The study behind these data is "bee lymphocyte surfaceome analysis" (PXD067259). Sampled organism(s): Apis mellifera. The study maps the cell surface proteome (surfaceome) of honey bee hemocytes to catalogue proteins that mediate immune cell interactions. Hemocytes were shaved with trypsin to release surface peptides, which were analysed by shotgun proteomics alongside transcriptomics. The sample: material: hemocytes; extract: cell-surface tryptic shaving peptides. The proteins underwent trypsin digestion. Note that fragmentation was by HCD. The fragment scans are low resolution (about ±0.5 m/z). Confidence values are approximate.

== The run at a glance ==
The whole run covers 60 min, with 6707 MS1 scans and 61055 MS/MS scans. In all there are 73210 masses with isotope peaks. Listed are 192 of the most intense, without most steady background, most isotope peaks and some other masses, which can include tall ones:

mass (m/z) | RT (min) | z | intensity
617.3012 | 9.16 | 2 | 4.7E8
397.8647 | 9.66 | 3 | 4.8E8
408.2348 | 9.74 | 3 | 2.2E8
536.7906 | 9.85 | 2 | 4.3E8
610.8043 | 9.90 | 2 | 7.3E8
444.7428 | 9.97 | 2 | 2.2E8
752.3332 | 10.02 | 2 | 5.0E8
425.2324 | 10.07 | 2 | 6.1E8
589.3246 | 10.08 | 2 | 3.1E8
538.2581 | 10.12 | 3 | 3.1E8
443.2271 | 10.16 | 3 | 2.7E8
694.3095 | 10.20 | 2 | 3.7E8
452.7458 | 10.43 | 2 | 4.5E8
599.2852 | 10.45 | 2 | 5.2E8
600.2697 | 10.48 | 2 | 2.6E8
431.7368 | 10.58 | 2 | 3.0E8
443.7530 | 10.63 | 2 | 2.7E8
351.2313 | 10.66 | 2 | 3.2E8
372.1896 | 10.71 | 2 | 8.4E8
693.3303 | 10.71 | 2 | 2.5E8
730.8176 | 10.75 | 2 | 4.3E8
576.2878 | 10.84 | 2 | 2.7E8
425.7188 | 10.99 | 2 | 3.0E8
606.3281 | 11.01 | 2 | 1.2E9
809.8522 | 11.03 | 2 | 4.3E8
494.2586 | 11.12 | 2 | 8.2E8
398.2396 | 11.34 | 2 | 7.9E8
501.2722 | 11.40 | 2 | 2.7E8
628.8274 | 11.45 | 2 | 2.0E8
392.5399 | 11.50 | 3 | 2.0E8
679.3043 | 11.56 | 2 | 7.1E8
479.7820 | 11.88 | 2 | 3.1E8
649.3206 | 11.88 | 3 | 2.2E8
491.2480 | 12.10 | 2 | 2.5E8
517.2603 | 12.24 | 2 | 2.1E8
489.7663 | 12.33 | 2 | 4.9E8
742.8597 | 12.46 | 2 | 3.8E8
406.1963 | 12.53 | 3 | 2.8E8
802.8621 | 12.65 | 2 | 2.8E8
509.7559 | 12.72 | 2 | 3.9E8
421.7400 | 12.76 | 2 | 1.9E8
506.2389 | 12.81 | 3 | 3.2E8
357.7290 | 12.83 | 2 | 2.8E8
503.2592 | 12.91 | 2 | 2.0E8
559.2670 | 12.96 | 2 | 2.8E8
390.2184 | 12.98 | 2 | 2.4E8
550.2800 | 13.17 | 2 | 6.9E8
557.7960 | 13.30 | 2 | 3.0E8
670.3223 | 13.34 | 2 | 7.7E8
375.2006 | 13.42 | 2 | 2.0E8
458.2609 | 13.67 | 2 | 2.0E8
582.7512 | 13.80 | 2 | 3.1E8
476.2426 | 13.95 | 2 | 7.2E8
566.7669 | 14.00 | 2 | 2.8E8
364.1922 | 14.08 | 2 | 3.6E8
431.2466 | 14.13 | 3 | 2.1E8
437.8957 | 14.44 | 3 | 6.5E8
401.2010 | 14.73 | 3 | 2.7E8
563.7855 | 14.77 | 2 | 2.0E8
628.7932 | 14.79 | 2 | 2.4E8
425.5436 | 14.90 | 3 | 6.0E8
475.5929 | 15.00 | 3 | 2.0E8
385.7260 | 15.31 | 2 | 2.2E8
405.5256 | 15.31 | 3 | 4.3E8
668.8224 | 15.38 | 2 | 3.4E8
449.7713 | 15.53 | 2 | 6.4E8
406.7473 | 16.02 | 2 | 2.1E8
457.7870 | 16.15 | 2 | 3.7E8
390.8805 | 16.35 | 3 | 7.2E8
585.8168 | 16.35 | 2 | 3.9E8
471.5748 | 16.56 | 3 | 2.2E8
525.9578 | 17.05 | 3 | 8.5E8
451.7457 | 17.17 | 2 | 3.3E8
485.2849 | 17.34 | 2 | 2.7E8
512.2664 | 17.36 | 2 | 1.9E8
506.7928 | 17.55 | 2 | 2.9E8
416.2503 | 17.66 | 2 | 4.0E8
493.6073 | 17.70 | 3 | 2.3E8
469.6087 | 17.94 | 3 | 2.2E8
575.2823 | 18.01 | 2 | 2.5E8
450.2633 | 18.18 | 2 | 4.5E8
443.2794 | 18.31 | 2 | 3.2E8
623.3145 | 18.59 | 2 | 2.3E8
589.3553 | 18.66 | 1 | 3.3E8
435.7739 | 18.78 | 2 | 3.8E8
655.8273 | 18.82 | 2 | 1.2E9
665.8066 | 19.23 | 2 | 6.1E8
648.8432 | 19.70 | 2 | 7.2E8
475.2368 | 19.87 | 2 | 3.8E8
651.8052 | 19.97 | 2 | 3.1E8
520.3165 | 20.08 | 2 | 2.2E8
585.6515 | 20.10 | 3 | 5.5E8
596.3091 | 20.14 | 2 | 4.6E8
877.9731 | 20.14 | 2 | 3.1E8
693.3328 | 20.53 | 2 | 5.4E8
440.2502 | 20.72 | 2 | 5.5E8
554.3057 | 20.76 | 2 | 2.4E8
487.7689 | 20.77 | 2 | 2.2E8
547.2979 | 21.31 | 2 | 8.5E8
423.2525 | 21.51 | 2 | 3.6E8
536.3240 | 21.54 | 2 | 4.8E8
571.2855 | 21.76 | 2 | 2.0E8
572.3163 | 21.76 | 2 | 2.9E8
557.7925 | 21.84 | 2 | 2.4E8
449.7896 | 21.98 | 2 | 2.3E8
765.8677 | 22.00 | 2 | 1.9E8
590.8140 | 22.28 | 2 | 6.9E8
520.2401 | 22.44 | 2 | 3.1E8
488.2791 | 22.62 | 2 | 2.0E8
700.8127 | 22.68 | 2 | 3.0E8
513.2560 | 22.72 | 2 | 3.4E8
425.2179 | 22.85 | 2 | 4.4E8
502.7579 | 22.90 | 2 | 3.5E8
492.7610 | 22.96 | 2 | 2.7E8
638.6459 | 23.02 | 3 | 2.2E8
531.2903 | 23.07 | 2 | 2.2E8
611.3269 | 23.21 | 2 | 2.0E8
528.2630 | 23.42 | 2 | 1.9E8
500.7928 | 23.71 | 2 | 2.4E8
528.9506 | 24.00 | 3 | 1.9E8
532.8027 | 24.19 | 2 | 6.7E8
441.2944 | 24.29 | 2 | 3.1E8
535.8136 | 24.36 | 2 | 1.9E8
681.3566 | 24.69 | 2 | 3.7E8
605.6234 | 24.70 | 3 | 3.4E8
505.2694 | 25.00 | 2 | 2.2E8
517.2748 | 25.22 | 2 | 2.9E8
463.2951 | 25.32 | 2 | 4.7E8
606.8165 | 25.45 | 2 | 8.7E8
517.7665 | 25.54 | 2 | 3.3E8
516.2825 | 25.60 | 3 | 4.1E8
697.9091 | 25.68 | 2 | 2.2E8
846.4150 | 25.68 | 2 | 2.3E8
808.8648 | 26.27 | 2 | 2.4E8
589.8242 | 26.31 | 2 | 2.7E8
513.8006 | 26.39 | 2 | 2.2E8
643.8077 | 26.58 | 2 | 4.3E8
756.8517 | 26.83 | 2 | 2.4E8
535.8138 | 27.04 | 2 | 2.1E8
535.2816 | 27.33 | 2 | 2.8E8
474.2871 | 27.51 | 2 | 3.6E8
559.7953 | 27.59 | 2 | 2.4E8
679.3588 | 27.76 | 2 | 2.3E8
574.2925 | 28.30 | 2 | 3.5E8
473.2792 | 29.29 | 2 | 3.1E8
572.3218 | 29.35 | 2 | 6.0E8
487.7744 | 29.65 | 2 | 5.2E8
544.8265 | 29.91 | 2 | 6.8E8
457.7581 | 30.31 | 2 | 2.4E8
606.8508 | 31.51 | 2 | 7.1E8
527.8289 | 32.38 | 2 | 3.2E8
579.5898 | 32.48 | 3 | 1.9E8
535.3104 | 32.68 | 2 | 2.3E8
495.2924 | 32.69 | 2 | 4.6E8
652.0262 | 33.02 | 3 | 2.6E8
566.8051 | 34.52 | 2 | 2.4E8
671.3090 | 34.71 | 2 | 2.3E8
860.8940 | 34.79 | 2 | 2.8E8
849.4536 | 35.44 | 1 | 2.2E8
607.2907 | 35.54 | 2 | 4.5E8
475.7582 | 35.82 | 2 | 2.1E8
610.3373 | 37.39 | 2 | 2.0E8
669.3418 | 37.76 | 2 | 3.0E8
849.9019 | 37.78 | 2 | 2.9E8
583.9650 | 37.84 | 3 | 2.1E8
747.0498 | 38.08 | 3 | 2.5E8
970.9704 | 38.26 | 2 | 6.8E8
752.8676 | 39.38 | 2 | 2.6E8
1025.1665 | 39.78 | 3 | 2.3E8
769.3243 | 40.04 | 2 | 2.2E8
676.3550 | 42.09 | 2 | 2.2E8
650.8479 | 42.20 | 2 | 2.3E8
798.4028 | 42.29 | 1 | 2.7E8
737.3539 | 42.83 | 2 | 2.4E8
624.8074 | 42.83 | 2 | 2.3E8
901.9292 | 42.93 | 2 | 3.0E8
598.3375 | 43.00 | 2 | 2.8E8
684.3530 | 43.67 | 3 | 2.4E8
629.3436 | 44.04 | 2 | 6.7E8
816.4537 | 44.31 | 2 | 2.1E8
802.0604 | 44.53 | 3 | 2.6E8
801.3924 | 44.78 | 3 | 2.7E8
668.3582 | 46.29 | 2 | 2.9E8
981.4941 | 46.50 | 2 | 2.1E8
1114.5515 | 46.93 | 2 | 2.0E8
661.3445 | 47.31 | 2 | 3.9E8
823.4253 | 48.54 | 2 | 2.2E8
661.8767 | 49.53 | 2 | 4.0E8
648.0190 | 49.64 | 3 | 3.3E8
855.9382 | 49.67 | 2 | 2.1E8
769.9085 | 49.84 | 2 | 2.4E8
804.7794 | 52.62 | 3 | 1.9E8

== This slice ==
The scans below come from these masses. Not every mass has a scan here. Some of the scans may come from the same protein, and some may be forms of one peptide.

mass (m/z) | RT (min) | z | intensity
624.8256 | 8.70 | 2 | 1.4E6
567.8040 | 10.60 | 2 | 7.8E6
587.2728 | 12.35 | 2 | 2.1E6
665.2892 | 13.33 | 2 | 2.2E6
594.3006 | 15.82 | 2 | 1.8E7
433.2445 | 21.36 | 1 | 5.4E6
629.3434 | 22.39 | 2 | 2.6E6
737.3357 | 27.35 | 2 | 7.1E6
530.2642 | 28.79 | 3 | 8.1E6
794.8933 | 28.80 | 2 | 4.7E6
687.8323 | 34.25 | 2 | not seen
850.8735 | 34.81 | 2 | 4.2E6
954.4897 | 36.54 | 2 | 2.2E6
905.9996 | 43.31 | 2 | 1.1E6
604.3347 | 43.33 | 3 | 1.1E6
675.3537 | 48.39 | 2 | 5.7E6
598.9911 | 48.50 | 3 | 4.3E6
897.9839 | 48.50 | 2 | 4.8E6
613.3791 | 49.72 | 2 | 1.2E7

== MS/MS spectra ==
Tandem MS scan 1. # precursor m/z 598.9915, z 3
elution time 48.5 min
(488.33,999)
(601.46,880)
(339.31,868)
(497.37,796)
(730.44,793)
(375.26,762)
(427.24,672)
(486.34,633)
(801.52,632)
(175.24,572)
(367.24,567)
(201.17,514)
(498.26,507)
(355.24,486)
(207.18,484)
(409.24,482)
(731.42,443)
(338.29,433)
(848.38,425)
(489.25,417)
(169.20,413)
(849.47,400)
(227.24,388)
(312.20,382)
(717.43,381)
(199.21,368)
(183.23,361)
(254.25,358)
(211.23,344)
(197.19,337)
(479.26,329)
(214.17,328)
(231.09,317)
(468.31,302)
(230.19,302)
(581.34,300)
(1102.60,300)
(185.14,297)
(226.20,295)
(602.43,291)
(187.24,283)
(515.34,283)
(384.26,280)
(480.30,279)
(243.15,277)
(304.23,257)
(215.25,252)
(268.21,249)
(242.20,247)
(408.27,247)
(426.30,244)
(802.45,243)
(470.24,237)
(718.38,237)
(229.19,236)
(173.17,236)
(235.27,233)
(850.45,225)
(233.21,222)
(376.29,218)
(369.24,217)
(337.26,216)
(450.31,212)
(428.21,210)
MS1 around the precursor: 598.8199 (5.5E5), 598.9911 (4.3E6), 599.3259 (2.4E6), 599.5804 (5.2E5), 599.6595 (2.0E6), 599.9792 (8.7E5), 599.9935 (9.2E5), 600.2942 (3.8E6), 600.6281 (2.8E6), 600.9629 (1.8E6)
Shortlist:
1. QLLAAPVDDAAEILAER (99%)
Fragment matches: y1 at 175.24; a2 at 214.17; b2 at 242.20; y2 at 304.23; b3-H2O at 337.26; b3 at 355.24; y3 at 375.26; y3 isotope at 376.29; b4-H2O at 408.27; b4 at 426.30; y4-H2O at 470.24; y4 at 488.33; y4 isotope at 489.25; b5 at 497.37; y5 at 601.46; y5 isotope at 602.43; y6 at 730.44; y6 isotope at 731.42; y7 at 801.52; y7 isotope at 802.45; y10 at 1102.60

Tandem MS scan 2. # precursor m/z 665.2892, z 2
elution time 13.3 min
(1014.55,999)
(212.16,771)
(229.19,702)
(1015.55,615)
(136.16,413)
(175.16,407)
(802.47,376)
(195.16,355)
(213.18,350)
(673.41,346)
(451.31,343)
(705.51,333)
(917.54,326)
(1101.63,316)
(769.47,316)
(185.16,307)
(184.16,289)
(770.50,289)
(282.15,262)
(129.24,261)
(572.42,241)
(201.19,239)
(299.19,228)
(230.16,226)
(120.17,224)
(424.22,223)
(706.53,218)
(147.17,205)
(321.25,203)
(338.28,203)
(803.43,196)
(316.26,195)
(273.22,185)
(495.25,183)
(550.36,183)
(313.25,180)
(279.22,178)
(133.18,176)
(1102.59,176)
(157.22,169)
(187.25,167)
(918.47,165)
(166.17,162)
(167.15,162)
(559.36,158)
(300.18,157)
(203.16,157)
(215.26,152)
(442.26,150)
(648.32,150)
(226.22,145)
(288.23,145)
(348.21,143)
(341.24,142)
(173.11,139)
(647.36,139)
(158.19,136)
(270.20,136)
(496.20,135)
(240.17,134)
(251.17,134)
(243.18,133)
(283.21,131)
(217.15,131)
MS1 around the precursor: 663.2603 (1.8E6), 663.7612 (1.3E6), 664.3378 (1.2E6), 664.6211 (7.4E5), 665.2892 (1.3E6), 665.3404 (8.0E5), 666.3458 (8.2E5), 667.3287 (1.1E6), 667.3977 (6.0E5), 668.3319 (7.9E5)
Shortlist:
1. NNSPDETSFYR (99%)
Fragment matches: Imm-F at 120.17; Imm-Y at 136.16; y1-H2O at 157.22; y1 at 175.16; a2 at 201.19; b2-NH3 at 212.16; b2 at 229.19; a3 at 288.23; b3-NH3 at 299.19; b3 at 316.26; y2-NH3 at 321.25; y2 at 338.28; y4 at 572.42; y5 at 673.41; y6 at 802.47; y6 isotope at 803.43; y7 at 917.54; y7 isotope at 918.47; y8 at 1014.55; y8 isotope at 1015.55; y9 at 1101.63; y9 isotope at 1102.59

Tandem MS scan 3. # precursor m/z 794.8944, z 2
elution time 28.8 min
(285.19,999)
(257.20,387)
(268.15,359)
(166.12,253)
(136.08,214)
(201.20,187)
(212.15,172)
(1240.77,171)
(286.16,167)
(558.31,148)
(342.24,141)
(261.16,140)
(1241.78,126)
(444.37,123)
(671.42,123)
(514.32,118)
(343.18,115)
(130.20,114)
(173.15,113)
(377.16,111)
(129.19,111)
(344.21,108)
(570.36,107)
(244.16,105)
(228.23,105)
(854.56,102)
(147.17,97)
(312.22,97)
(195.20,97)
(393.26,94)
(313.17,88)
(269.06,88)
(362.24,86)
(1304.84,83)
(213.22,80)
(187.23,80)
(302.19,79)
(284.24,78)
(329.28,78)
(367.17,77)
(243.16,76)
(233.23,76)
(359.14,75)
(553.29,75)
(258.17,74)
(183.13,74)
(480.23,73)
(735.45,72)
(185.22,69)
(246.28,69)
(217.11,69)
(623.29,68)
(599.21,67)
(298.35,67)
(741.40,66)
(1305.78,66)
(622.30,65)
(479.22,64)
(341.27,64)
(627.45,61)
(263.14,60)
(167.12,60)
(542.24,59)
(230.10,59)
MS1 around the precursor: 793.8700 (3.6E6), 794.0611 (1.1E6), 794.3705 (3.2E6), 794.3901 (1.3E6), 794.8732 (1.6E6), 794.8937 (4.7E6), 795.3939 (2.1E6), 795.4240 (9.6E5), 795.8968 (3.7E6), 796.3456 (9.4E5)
Shortlist:
1. FHGGDINILNDM(+15.99)VK (99%)
Fragment matches: y1-H2O at 129.19; y1-NH3 at 130.20; y1 at 147.17; y2-H2O at 228.23; y2 at 246.28; a2 at 257.20; b2 at 285.19; b3 at 342.24; y3 at 393.26; b5 at 514.32; y5 at 622.30; b6 at 627.45; y6 at 735.45; b7 at 741.40; b8 at 854.56; y12 at 1304.84; y12 isotope at 1305.78

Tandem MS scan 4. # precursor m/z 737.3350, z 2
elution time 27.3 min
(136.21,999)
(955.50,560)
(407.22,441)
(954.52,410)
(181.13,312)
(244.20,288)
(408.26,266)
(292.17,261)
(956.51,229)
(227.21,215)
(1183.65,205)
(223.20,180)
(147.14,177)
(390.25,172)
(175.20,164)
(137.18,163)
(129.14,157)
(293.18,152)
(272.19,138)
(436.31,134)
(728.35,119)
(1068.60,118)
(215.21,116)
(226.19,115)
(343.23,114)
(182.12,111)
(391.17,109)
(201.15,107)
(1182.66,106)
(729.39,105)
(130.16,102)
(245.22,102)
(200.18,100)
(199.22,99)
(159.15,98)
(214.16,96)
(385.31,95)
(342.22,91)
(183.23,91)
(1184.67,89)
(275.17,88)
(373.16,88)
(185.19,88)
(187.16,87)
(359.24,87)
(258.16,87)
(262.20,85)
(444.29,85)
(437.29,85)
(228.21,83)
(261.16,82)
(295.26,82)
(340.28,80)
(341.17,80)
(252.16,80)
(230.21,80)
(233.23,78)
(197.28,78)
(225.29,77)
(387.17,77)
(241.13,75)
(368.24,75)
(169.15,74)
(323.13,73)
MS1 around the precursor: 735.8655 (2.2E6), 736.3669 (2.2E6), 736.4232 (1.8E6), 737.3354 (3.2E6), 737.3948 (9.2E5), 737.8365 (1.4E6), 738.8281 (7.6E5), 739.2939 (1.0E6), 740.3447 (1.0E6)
Shortlist:
1. YQDLPEYENFR (99%)
Fragment matches: y1 at 175.20; b2-NH3 at 275.17; b2 at 292.17; b3-NH3 at 390.25; b3 at 407.22; y3 at 436.31; y7 at 954.52; y9 at 1182.66

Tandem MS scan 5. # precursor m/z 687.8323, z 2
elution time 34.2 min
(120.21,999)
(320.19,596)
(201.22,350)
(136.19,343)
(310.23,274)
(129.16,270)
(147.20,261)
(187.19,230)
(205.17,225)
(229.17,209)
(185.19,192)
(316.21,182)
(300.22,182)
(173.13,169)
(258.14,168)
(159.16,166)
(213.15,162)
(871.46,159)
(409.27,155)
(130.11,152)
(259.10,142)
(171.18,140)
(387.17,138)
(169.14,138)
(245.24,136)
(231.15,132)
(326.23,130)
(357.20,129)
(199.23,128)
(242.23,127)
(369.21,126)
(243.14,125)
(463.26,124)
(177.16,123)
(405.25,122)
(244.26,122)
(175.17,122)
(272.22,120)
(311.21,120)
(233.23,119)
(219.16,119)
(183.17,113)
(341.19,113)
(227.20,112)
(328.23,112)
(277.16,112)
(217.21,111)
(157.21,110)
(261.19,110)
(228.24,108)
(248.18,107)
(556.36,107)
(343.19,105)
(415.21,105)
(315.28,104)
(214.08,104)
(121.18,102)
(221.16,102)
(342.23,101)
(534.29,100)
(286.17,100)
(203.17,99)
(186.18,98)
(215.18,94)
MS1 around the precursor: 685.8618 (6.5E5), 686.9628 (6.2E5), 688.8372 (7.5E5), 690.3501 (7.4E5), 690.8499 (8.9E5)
Shortlist:
1. FGDLAGEEFVYK (99%)
Fragment matches: y1-H2O at 129.16; Imm-Y at 136.19; y1 at 147.20; a2 at 177.16; b2-H2O at 187.19; b2 at 205.17; y2 at 310.23; b3 at 320.19; a4 at 405.25; y3 at 409.27; b4-H2O at 415.21; y4 at 556.36; y7 at 871.46

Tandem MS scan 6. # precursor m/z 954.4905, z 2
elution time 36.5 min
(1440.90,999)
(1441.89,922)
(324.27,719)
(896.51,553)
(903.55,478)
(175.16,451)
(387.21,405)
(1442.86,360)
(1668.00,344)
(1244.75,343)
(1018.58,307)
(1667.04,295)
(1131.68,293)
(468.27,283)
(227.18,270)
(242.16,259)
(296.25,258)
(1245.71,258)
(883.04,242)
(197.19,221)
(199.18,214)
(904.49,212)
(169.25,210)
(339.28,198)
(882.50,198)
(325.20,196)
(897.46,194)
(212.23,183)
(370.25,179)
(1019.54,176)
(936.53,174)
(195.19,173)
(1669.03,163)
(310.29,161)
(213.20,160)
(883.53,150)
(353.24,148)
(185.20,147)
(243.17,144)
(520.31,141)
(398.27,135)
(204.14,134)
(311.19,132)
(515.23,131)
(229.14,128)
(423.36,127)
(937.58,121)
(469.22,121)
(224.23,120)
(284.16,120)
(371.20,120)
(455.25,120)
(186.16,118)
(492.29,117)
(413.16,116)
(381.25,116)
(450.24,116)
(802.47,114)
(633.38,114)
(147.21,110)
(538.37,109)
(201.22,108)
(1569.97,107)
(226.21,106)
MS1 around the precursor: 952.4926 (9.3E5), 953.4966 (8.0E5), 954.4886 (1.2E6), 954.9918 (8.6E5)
Shortlist:
1. SGPPEPVLLDTSSIQPDR (99%)
Fragment matches: y1 at 175.16; b3-H2O at 224.23; b3 at 242.16; b4 at 339.28; y3-NH3 at 370.25; y3 at 387.21; b5-H2O at 450.24; b5 at 468.27; b5 isotope at 469.22; y4 at 515.23; y7 at 802.47; y16 2+ at 882.50; y8 at 903.55; y8 isotope at 904.49; y9 at 1018.58; y9 isotope at 1019.54; y10 at 1131.68; y11 at 1244.75; y11 isotope at 1245.71; y13 at 1440.90; y13 isotope at 1441.89; y14 at 1569.97; y15 at 1667.04; y15 isotope at 1668.00

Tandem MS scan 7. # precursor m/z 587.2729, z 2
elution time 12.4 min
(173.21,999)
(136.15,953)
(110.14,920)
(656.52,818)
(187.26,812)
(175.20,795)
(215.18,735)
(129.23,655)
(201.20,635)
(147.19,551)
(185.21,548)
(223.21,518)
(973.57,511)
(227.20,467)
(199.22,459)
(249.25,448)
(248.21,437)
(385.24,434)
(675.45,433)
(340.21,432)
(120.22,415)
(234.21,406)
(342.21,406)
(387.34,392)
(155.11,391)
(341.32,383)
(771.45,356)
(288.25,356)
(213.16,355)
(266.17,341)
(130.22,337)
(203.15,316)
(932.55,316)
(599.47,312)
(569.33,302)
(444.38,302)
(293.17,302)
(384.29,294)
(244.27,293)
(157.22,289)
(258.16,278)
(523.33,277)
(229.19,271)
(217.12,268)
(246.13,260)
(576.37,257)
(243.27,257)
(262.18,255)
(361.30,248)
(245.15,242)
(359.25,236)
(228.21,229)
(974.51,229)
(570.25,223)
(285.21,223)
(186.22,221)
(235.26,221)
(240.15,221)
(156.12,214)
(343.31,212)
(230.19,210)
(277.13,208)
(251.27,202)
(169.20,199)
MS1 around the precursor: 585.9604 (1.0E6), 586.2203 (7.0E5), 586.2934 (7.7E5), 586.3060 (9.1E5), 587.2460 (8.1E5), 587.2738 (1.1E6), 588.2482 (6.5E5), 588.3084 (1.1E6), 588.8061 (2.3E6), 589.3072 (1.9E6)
Shortlist:
1. AESDDGPDVLR (99%)
Fragment matches: y1-H2O at 157.22; a2 at 173.21; y1 at 175.20; b2 at 201.20; y2 or b3 at 288.25; b4-H2O at 385.24; y3 at 387.34; y5 at 599.47; y6 at 656.52; y7 at 771.45; y9 at 973.57; y9 isotope at 974.51

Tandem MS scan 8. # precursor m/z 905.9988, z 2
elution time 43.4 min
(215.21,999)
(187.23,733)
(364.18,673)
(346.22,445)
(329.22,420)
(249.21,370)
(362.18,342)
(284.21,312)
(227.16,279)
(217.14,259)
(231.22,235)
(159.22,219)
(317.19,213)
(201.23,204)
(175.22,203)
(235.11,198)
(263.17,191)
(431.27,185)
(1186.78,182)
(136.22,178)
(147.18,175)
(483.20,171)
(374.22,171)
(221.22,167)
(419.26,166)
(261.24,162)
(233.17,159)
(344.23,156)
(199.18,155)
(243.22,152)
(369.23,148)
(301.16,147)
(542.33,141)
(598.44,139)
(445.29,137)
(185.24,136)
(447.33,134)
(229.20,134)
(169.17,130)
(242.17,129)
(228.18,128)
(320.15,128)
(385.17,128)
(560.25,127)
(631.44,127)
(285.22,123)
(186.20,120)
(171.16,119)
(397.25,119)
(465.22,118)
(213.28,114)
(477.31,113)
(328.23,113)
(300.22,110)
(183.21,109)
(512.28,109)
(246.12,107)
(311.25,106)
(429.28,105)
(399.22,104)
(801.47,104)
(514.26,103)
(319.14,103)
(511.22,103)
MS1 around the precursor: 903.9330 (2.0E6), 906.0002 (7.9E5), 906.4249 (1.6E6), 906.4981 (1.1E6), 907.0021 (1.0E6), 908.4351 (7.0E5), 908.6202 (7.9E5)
Shortlist:
1. DLPEGLGTQVAVSAVGAVK (90%)
Fragment matches: y1 at 147.18; a2 at 201.23; b2 at 229.20; y2 at 246.12; y3-NH3 at 300.22; y3 at 317.19; y4 at 374.22; b5 at 512.28; y7 at 631.44; y9 at 801.47; y13 at 1186.78

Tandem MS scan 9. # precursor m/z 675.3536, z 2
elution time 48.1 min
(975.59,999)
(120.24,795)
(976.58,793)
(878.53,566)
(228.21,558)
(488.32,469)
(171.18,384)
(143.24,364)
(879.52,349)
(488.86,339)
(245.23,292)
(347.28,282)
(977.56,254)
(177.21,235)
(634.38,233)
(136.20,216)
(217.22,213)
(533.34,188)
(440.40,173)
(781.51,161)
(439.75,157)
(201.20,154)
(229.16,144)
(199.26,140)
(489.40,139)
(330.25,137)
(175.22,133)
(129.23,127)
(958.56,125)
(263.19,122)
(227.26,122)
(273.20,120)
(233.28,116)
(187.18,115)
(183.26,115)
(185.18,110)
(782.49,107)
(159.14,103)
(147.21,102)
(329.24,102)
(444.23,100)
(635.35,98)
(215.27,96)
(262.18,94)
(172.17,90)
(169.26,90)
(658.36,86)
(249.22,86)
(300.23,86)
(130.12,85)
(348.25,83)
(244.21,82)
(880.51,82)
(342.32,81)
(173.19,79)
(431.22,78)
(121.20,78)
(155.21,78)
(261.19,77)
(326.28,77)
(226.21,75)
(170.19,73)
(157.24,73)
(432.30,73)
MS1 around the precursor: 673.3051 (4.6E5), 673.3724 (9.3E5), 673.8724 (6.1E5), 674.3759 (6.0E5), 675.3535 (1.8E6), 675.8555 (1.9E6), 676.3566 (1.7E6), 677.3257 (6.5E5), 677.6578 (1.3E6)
Shortlist:
1. GLGFPPFTGGPFR (99%)
Fragment matches: Imm-F at 120.24; a2 at 143.24; y1-H2O at 157.24; b2 at 171.18; y1 at 175.22; b3 at 228.21; a4 at 347.28; y8 2+ at 439.75; a5 at 444.23; y9 2+ at 488.32; y5 at 533.34; y6 at 634.38; y6 isotope at 635.35; y7 at 781.51; y8 at 878.53; y8 isotope at 879.52; y9-NH3 at 958.56; y9 at 975.59; y9 isotope at 976.58

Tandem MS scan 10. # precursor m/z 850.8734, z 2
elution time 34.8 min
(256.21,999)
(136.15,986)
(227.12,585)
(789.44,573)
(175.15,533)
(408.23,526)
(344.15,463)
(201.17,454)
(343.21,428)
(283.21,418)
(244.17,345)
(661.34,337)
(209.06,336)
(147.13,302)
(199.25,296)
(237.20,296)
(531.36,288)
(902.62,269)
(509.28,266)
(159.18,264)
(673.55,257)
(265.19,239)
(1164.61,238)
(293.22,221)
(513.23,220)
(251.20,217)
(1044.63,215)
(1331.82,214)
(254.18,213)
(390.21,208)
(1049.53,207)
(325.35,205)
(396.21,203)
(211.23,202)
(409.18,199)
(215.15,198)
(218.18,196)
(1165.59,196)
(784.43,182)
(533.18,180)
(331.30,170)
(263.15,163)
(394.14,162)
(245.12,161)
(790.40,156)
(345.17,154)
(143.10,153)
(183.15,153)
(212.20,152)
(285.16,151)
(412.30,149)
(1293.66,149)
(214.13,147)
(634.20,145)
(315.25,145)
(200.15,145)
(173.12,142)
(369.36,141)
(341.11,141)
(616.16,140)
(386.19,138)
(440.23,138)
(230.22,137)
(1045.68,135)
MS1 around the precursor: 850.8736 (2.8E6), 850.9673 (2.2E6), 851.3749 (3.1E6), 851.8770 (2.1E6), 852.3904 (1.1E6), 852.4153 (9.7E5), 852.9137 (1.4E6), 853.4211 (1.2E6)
Shortlist:
1. (+42.01)-TTYEDFIQQNEDR (99%)
Fragment matches: Imm-Y at 136.15; y1 at 175.15; b2-H2O at 227.12; b3-H2O at 390.21; b3 at 408.23; b3 isotope at 409.18; a4 at 509.28; y4 at 533.18; b5-H2O at 634.20; y5 at 661.34; y6 at 789.44; y6 isotope at 790.40; y7 at 902.62; y8 at 1049.53; y9 at 1164.61; y9 isotope at 1165.59; y10 at 1293.66

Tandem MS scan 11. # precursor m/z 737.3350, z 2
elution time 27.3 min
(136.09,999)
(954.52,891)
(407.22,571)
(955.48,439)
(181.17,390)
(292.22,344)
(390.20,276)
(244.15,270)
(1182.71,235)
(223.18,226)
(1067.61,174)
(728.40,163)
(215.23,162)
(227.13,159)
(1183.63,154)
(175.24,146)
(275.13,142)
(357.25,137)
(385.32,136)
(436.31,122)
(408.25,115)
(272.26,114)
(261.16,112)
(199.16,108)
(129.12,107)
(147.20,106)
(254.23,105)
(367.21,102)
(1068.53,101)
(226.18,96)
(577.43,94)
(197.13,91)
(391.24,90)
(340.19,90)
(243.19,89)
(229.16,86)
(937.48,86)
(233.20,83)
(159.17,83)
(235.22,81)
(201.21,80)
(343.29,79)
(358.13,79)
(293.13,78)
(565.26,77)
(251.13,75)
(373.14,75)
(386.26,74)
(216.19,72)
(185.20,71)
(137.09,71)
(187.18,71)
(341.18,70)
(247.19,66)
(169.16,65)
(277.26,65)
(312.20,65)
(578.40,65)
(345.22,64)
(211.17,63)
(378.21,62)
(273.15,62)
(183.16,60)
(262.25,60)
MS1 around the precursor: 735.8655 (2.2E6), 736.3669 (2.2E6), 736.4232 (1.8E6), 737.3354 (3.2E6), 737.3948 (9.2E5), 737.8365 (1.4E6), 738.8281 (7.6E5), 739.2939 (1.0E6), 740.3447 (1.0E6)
The same precursor as scan 4 and at about the same time. Recurring here: that scan's b2, b3, y1, y3, y7 and y9.
Shortlist:
1. YQDLPEYENFR (99%)
Fragment matches: y1 at 175.24; b2-NH3 at 275.13; b2 at 292.22; b3-NH3 at 390.20; b3-NH3 isotope at 391.24; b3 at 407.22; b3 isotope at 408.25; y3 at 436.31; y4 at 565.26; y7-NH3 at 937.48; y7 at 954.52; y7 isotope at 955.48; y8 at 1067.61; y8 isotope at 1068.53; y9 at 1182.71; y9 isotope at 1183.63

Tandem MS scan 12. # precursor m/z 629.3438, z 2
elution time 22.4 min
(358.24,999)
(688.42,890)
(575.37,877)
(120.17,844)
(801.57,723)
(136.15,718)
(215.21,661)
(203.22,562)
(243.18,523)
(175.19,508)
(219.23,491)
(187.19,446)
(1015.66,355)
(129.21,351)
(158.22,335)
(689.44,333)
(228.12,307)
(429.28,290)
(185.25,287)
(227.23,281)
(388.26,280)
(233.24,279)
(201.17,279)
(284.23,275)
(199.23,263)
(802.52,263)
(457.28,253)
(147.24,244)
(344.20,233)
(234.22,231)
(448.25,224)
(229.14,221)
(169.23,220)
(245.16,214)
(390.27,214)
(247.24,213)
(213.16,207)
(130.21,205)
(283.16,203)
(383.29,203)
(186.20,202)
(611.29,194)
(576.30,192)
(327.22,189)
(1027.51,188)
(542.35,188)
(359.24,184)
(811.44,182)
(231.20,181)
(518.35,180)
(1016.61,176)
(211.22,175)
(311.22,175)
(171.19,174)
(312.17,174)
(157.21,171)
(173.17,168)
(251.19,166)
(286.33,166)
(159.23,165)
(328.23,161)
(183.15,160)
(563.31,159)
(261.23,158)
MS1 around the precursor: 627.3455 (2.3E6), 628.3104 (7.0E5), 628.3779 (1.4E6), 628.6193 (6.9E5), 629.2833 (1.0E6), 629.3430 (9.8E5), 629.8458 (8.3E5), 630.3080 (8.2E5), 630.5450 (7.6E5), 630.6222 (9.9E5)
Shortlist:
1. LEDVILGQGSAR (99%)
Fragment matches: y1-H2O at 157.21; y1 at 175.19; a2 at 215.21; y2-H2O at 228.12; b2 at 243.18; b3 at 358.24; b3 isotope at 359.24; y4 at 390.27; a4 at 429.28; b4 at 457.28; y5 at 518.35; a5 at 542.35; y6 at 575.37; y6 isotope at 576.30; y7 at 688.42; y7 isotope at 689.44; y8 at 801.57; y8 isotope at 802.52; y10 at 1015.66; y10 isotope at 1016.61

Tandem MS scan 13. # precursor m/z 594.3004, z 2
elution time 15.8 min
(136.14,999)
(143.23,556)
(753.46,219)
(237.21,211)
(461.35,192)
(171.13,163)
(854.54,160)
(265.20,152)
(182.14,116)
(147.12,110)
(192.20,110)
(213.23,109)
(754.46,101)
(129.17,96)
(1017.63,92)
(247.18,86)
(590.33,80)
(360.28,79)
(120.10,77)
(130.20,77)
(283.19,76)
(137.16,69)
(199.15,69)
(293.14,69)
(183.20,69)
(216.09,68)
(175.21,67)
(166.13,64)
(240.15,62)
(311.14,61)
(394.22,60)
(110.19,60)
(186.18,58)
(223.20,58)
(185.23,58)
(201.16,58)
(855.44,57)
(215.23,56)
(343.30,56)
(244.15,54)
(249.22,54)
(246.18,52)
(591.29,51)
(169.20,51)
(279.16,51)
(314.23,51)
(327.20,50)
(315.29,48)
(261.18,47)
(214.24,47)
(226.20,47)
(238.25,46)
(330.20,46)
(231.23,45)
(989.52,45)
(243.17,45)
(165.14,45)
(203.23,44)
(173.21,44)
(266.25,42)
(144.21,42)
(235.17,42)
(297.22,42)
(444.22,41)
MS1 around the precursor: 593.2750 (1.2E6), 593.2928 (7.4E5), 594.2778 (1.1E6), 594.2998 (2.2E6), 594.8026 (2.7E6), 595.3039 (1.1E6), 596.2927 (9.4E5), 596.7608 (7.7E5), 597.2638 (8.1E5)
Shortlist:
1. GIYTYETNVK (99%)
Fragment matches: y1-H2O at 129.17; Imm-Y at 136.14; a2 at 143.23; y1 at 147.12; b2 at 171.13; y2 at 246.18; y3-NH3 at 343.30; y3 at 360.28; y4-NH3 at 444.22; y4 at 461.35; y5 at 590.33; y6 at 753.46; y6 isotope at 754.46; y7 at 854.54; y7 isotope at 855.44; y8 at 1017.63

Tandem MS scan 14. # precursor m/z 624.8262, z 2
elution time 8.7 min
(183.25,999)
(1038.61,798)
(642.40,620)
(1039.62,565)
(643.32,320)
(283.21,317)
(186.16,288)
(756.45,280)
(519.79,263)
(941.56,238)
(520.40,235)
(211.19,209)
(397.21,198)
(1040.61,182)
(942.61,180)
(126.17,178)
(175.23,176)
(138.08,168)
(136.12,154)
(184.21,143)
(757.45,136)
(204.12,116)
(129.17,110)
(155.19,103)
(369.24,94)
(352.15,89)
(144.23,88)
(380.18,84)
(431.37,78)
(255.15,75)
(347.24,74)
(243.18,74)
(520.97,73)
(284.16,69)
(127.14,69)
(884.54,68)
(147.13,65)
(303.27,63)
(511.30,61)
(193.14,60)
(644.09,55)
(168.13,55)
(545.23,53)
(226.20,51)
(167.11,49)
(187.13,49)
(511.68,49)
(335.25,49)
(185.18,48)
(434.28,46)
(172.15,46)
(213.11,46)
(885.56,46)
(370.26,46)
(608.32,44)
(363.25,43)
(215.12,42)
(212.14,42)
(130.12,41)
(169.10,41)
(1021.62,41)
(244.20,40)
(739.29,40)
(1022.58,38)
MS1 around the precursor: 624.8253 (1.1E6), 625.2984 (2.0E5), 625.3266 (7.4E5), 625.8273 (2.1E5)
Shortlist:
1. PIPGQNPNQQR (99%)
Fragment matches: y1 at 175.23; a2 at 183.25; b2-H2O at 193.14; b2 at 211.19; y2 at 303.27; b4-H2O at 347.24; y3 at 431.37; y9 2+ at 519.79; y4 at 545.23; y5 at 642.40; y5 isotope at 643.32; y6 at 756.45; y6 isotope at 757.45; y7 at 884.54; y7 isotope at 885.56; y8 at 941.56; y8 isotope at 942.61; y9-NH3 at 1021.62; y9 at 1038.61; y9 isotope at 1039.62

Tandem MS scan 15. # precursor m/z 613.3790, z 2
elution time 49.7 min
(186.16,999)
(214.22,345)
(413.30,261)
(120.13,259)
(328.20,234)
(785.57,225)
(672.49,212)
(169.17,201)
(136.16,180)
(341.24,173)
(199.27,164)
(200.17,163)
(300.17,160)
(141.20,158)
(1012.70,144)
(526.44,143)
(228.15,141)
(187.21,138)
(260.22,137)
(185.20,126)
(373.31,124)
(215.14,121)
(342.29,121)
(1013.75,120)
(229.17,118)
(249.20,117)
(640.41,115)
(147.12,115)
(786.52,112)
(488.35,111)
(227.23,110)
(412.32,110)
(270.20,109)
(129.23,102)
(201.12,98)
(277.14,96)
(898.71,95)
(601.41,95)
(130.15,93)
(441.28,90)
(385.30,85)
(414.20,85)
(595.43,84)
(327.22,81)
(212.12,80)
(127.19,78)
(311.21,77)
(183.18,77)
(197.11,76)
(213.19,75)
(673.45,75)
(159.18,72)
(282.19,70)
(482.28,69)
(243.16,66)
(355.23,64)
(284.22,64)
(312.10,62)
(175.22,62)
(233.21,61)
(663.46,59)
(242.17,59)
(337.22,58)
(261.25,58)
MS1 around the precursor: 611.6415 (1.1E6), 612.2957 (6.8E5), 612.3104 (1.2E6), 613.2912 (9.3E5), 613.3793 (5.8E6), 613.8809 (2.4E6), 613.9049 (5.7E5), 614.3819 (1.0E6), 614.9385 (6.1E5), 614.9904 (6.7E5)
Shortlist:
1. NVNLLALDILK (99%)
Fragment matches: y1-H2O at 129.23; y1 at 147.12; a2 at 186.16; b2-NH3 at 197.11; b2 at 214.22; y2-H2O at 242.17; y2-NH3 at 243.16; y2 at 260.22; a3 at 300.17; b3-NH3 at 311.21; b3 at 328.20; y3-H2O at 355.23; y3 at 373.31; a4 at 413.30; b4 at 441.28; y4 at 488.35; y5 at 601.41; y6 at 672.49; y6 isotope at 673.45; y7 at 785.57; y7 isotope at 786.52; y8 at 898.71; y9 at 1012.70

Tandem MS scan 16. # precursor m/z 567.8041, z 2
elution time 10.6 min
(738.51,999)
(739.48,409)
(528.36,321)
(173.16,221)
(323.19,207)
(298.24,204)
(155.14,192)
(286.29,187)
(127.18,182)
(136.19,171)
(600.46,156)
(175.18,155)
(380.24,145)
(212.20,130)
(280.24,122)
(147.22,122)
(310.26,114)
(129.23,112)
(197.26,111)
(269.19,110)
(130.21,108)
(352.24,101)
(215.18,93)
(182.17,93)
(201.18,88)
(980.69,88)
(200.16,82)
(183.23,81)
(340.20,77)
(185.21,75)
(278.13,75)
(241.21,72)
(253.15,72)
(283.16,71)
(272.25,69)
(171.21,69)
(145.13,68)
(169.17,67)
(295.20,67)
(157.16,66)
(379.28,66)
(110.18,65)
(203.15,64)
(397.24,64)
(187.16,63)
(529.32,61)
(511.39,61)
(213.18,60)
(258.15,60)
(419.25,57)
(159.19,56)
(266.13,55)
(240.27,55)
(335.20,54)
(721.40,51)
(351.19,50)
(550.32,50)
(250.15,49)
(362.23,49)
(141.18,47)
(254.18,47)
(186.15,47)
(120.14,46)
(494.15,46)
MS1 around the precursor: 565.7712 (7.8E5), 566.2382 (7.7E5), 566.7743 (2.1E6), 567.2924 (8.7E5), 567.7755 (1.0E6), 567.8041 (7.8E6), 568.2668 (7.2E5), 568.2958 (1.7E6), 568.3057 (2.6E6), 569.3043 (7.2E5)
Shortlist:
1. GPGGQPLPAANR (99%)
Fragment matches: a2 at 127.18; b2 at 155.14; y1-H2O at 157.16; y1 at 175.18; b3 at 212.20; a4 at 241.21; b4 at 269.19; y2-NH3 at 272.25; b5-H2O at 379.28; b5-NH3 at 380.24; b5 at 397.24; b6 at 494.15; y5-NH3 at 511.39; y5 at 528.36; y5 isotope at 529.32; y7-NH3 at 721.40; y7 at 738.51; y7 isotope at 739.48; y10 at 980.69

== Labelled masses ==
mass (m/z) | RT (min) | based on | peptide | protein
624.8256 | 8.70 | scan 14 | PIPGQNPNQQR | Protein transport protein SEC23 (A0A7M7R4Z8)
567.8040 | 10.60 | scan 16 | GPGGQPLPAANR | Protein transport protein SEC23 (A0A7M7R4Z8)
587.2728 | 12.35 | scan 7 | AESDDGPDVLR | Protein transport protein SEC23 (A0A7M7R4Z8)
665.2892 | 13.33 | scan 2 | NNSPDETSFYR | Protein transport protein SEC23 (A0A7M7R4Z8)
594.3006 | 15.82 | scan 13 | GIYTYETNVK | Trifunctional enzyme subunit alpha, mitochondrial (A0A7M7R7K7)
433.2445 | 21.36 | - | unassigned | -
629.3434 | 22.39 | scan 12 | LEDVILGQGSAR | Dedicator of cytokinesis protein 7 (A0A7M7TFB2)
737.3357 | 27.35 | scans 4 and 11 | YQDLPEYENFR | Protein transport protein SEC23 (A0A7M7R4Z8)
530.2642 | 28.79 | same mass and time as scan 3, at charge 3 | FHGGDINILNDM(+15.99)VK | Trifunctional enzyme subunit alpha, mitochondrial (A0A7M7R7K7)
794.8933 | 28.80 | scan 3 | FHGGDINILNDM(+15.99)VK | Trifunctional enzyme subunit alpha, mitochondrial (A0A7M7R7K7)
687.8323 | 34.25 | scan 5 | FGDLAGEEFVYK | Dedicator of cytokinesis protein 7 (A0A7M7TFB2)
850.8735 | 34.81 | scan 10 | (+42.01)-TTYEDFIQQNEDR | Protein transport protein SEC23 (A0A7M7R4Z8)
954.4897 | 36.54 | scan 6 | SGPPEPVLLDTSSIQPDR | Protein transport protein SEC23 (A0A7M7R4Z8)
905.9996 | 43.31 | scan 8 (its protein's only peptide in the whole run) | DLPEGLGTQVAVSAVGAVK | CD109 antigen (A0A7M7R9K9) (rests on one peptide)
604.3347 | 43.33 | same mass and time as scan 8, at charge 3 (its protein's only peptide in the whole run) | DLPEGLGTQVAVSAVGAVK | CD109 antigen (A0A7M7R9K9) (rests on one peptide)
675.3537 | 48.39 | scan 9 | GLGFPPFTGGPFR | Trifunctional enzyme subunit alpha, mitochondrial (A0A7M7R7K7)
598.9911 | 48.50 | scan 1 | QLLAAPVDDAAEILAER | Protein transport protein SEC23 (A0A7M7R4Z8)
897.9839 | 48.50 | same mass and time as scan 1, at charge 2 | QLLAAPVDDAAEILAER | Protein transport protein SEC23 (A0A7M7R4Z8)
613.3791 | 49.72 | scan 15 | NVNLLALDILK | Trifunctional enzyme subunit alpha, mitochondrial (A0A7M7R7K7)

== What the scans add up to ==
- Scans 1, 2, 4, 6, 7, 10, 11, 14 and 16: 8 peptides of Protein transport protein SEC23 (408983, A0A7M7R4Z8). These scans cover residues 2-14, 209-231, 537-547, 597-607, 632-649 and 675-702 of its 775 residues.
- Scans 3, 9, 13 and 15: 4 peptides of Trifunctional enzyme subunit alpha, mitochondrial (410325, A0A7M7R7K7). These scans cover residues 613-626, 637-646, 649-659 and 708-720 of its 764 residues.
- Scans 5 and 12: 2 peptides of Dedicator of cytokinesis protein 7 (LOC411245, A0A7M7TFB2). These scans cover residues 1280-1291 and 1710-1721 of its 1988 residues.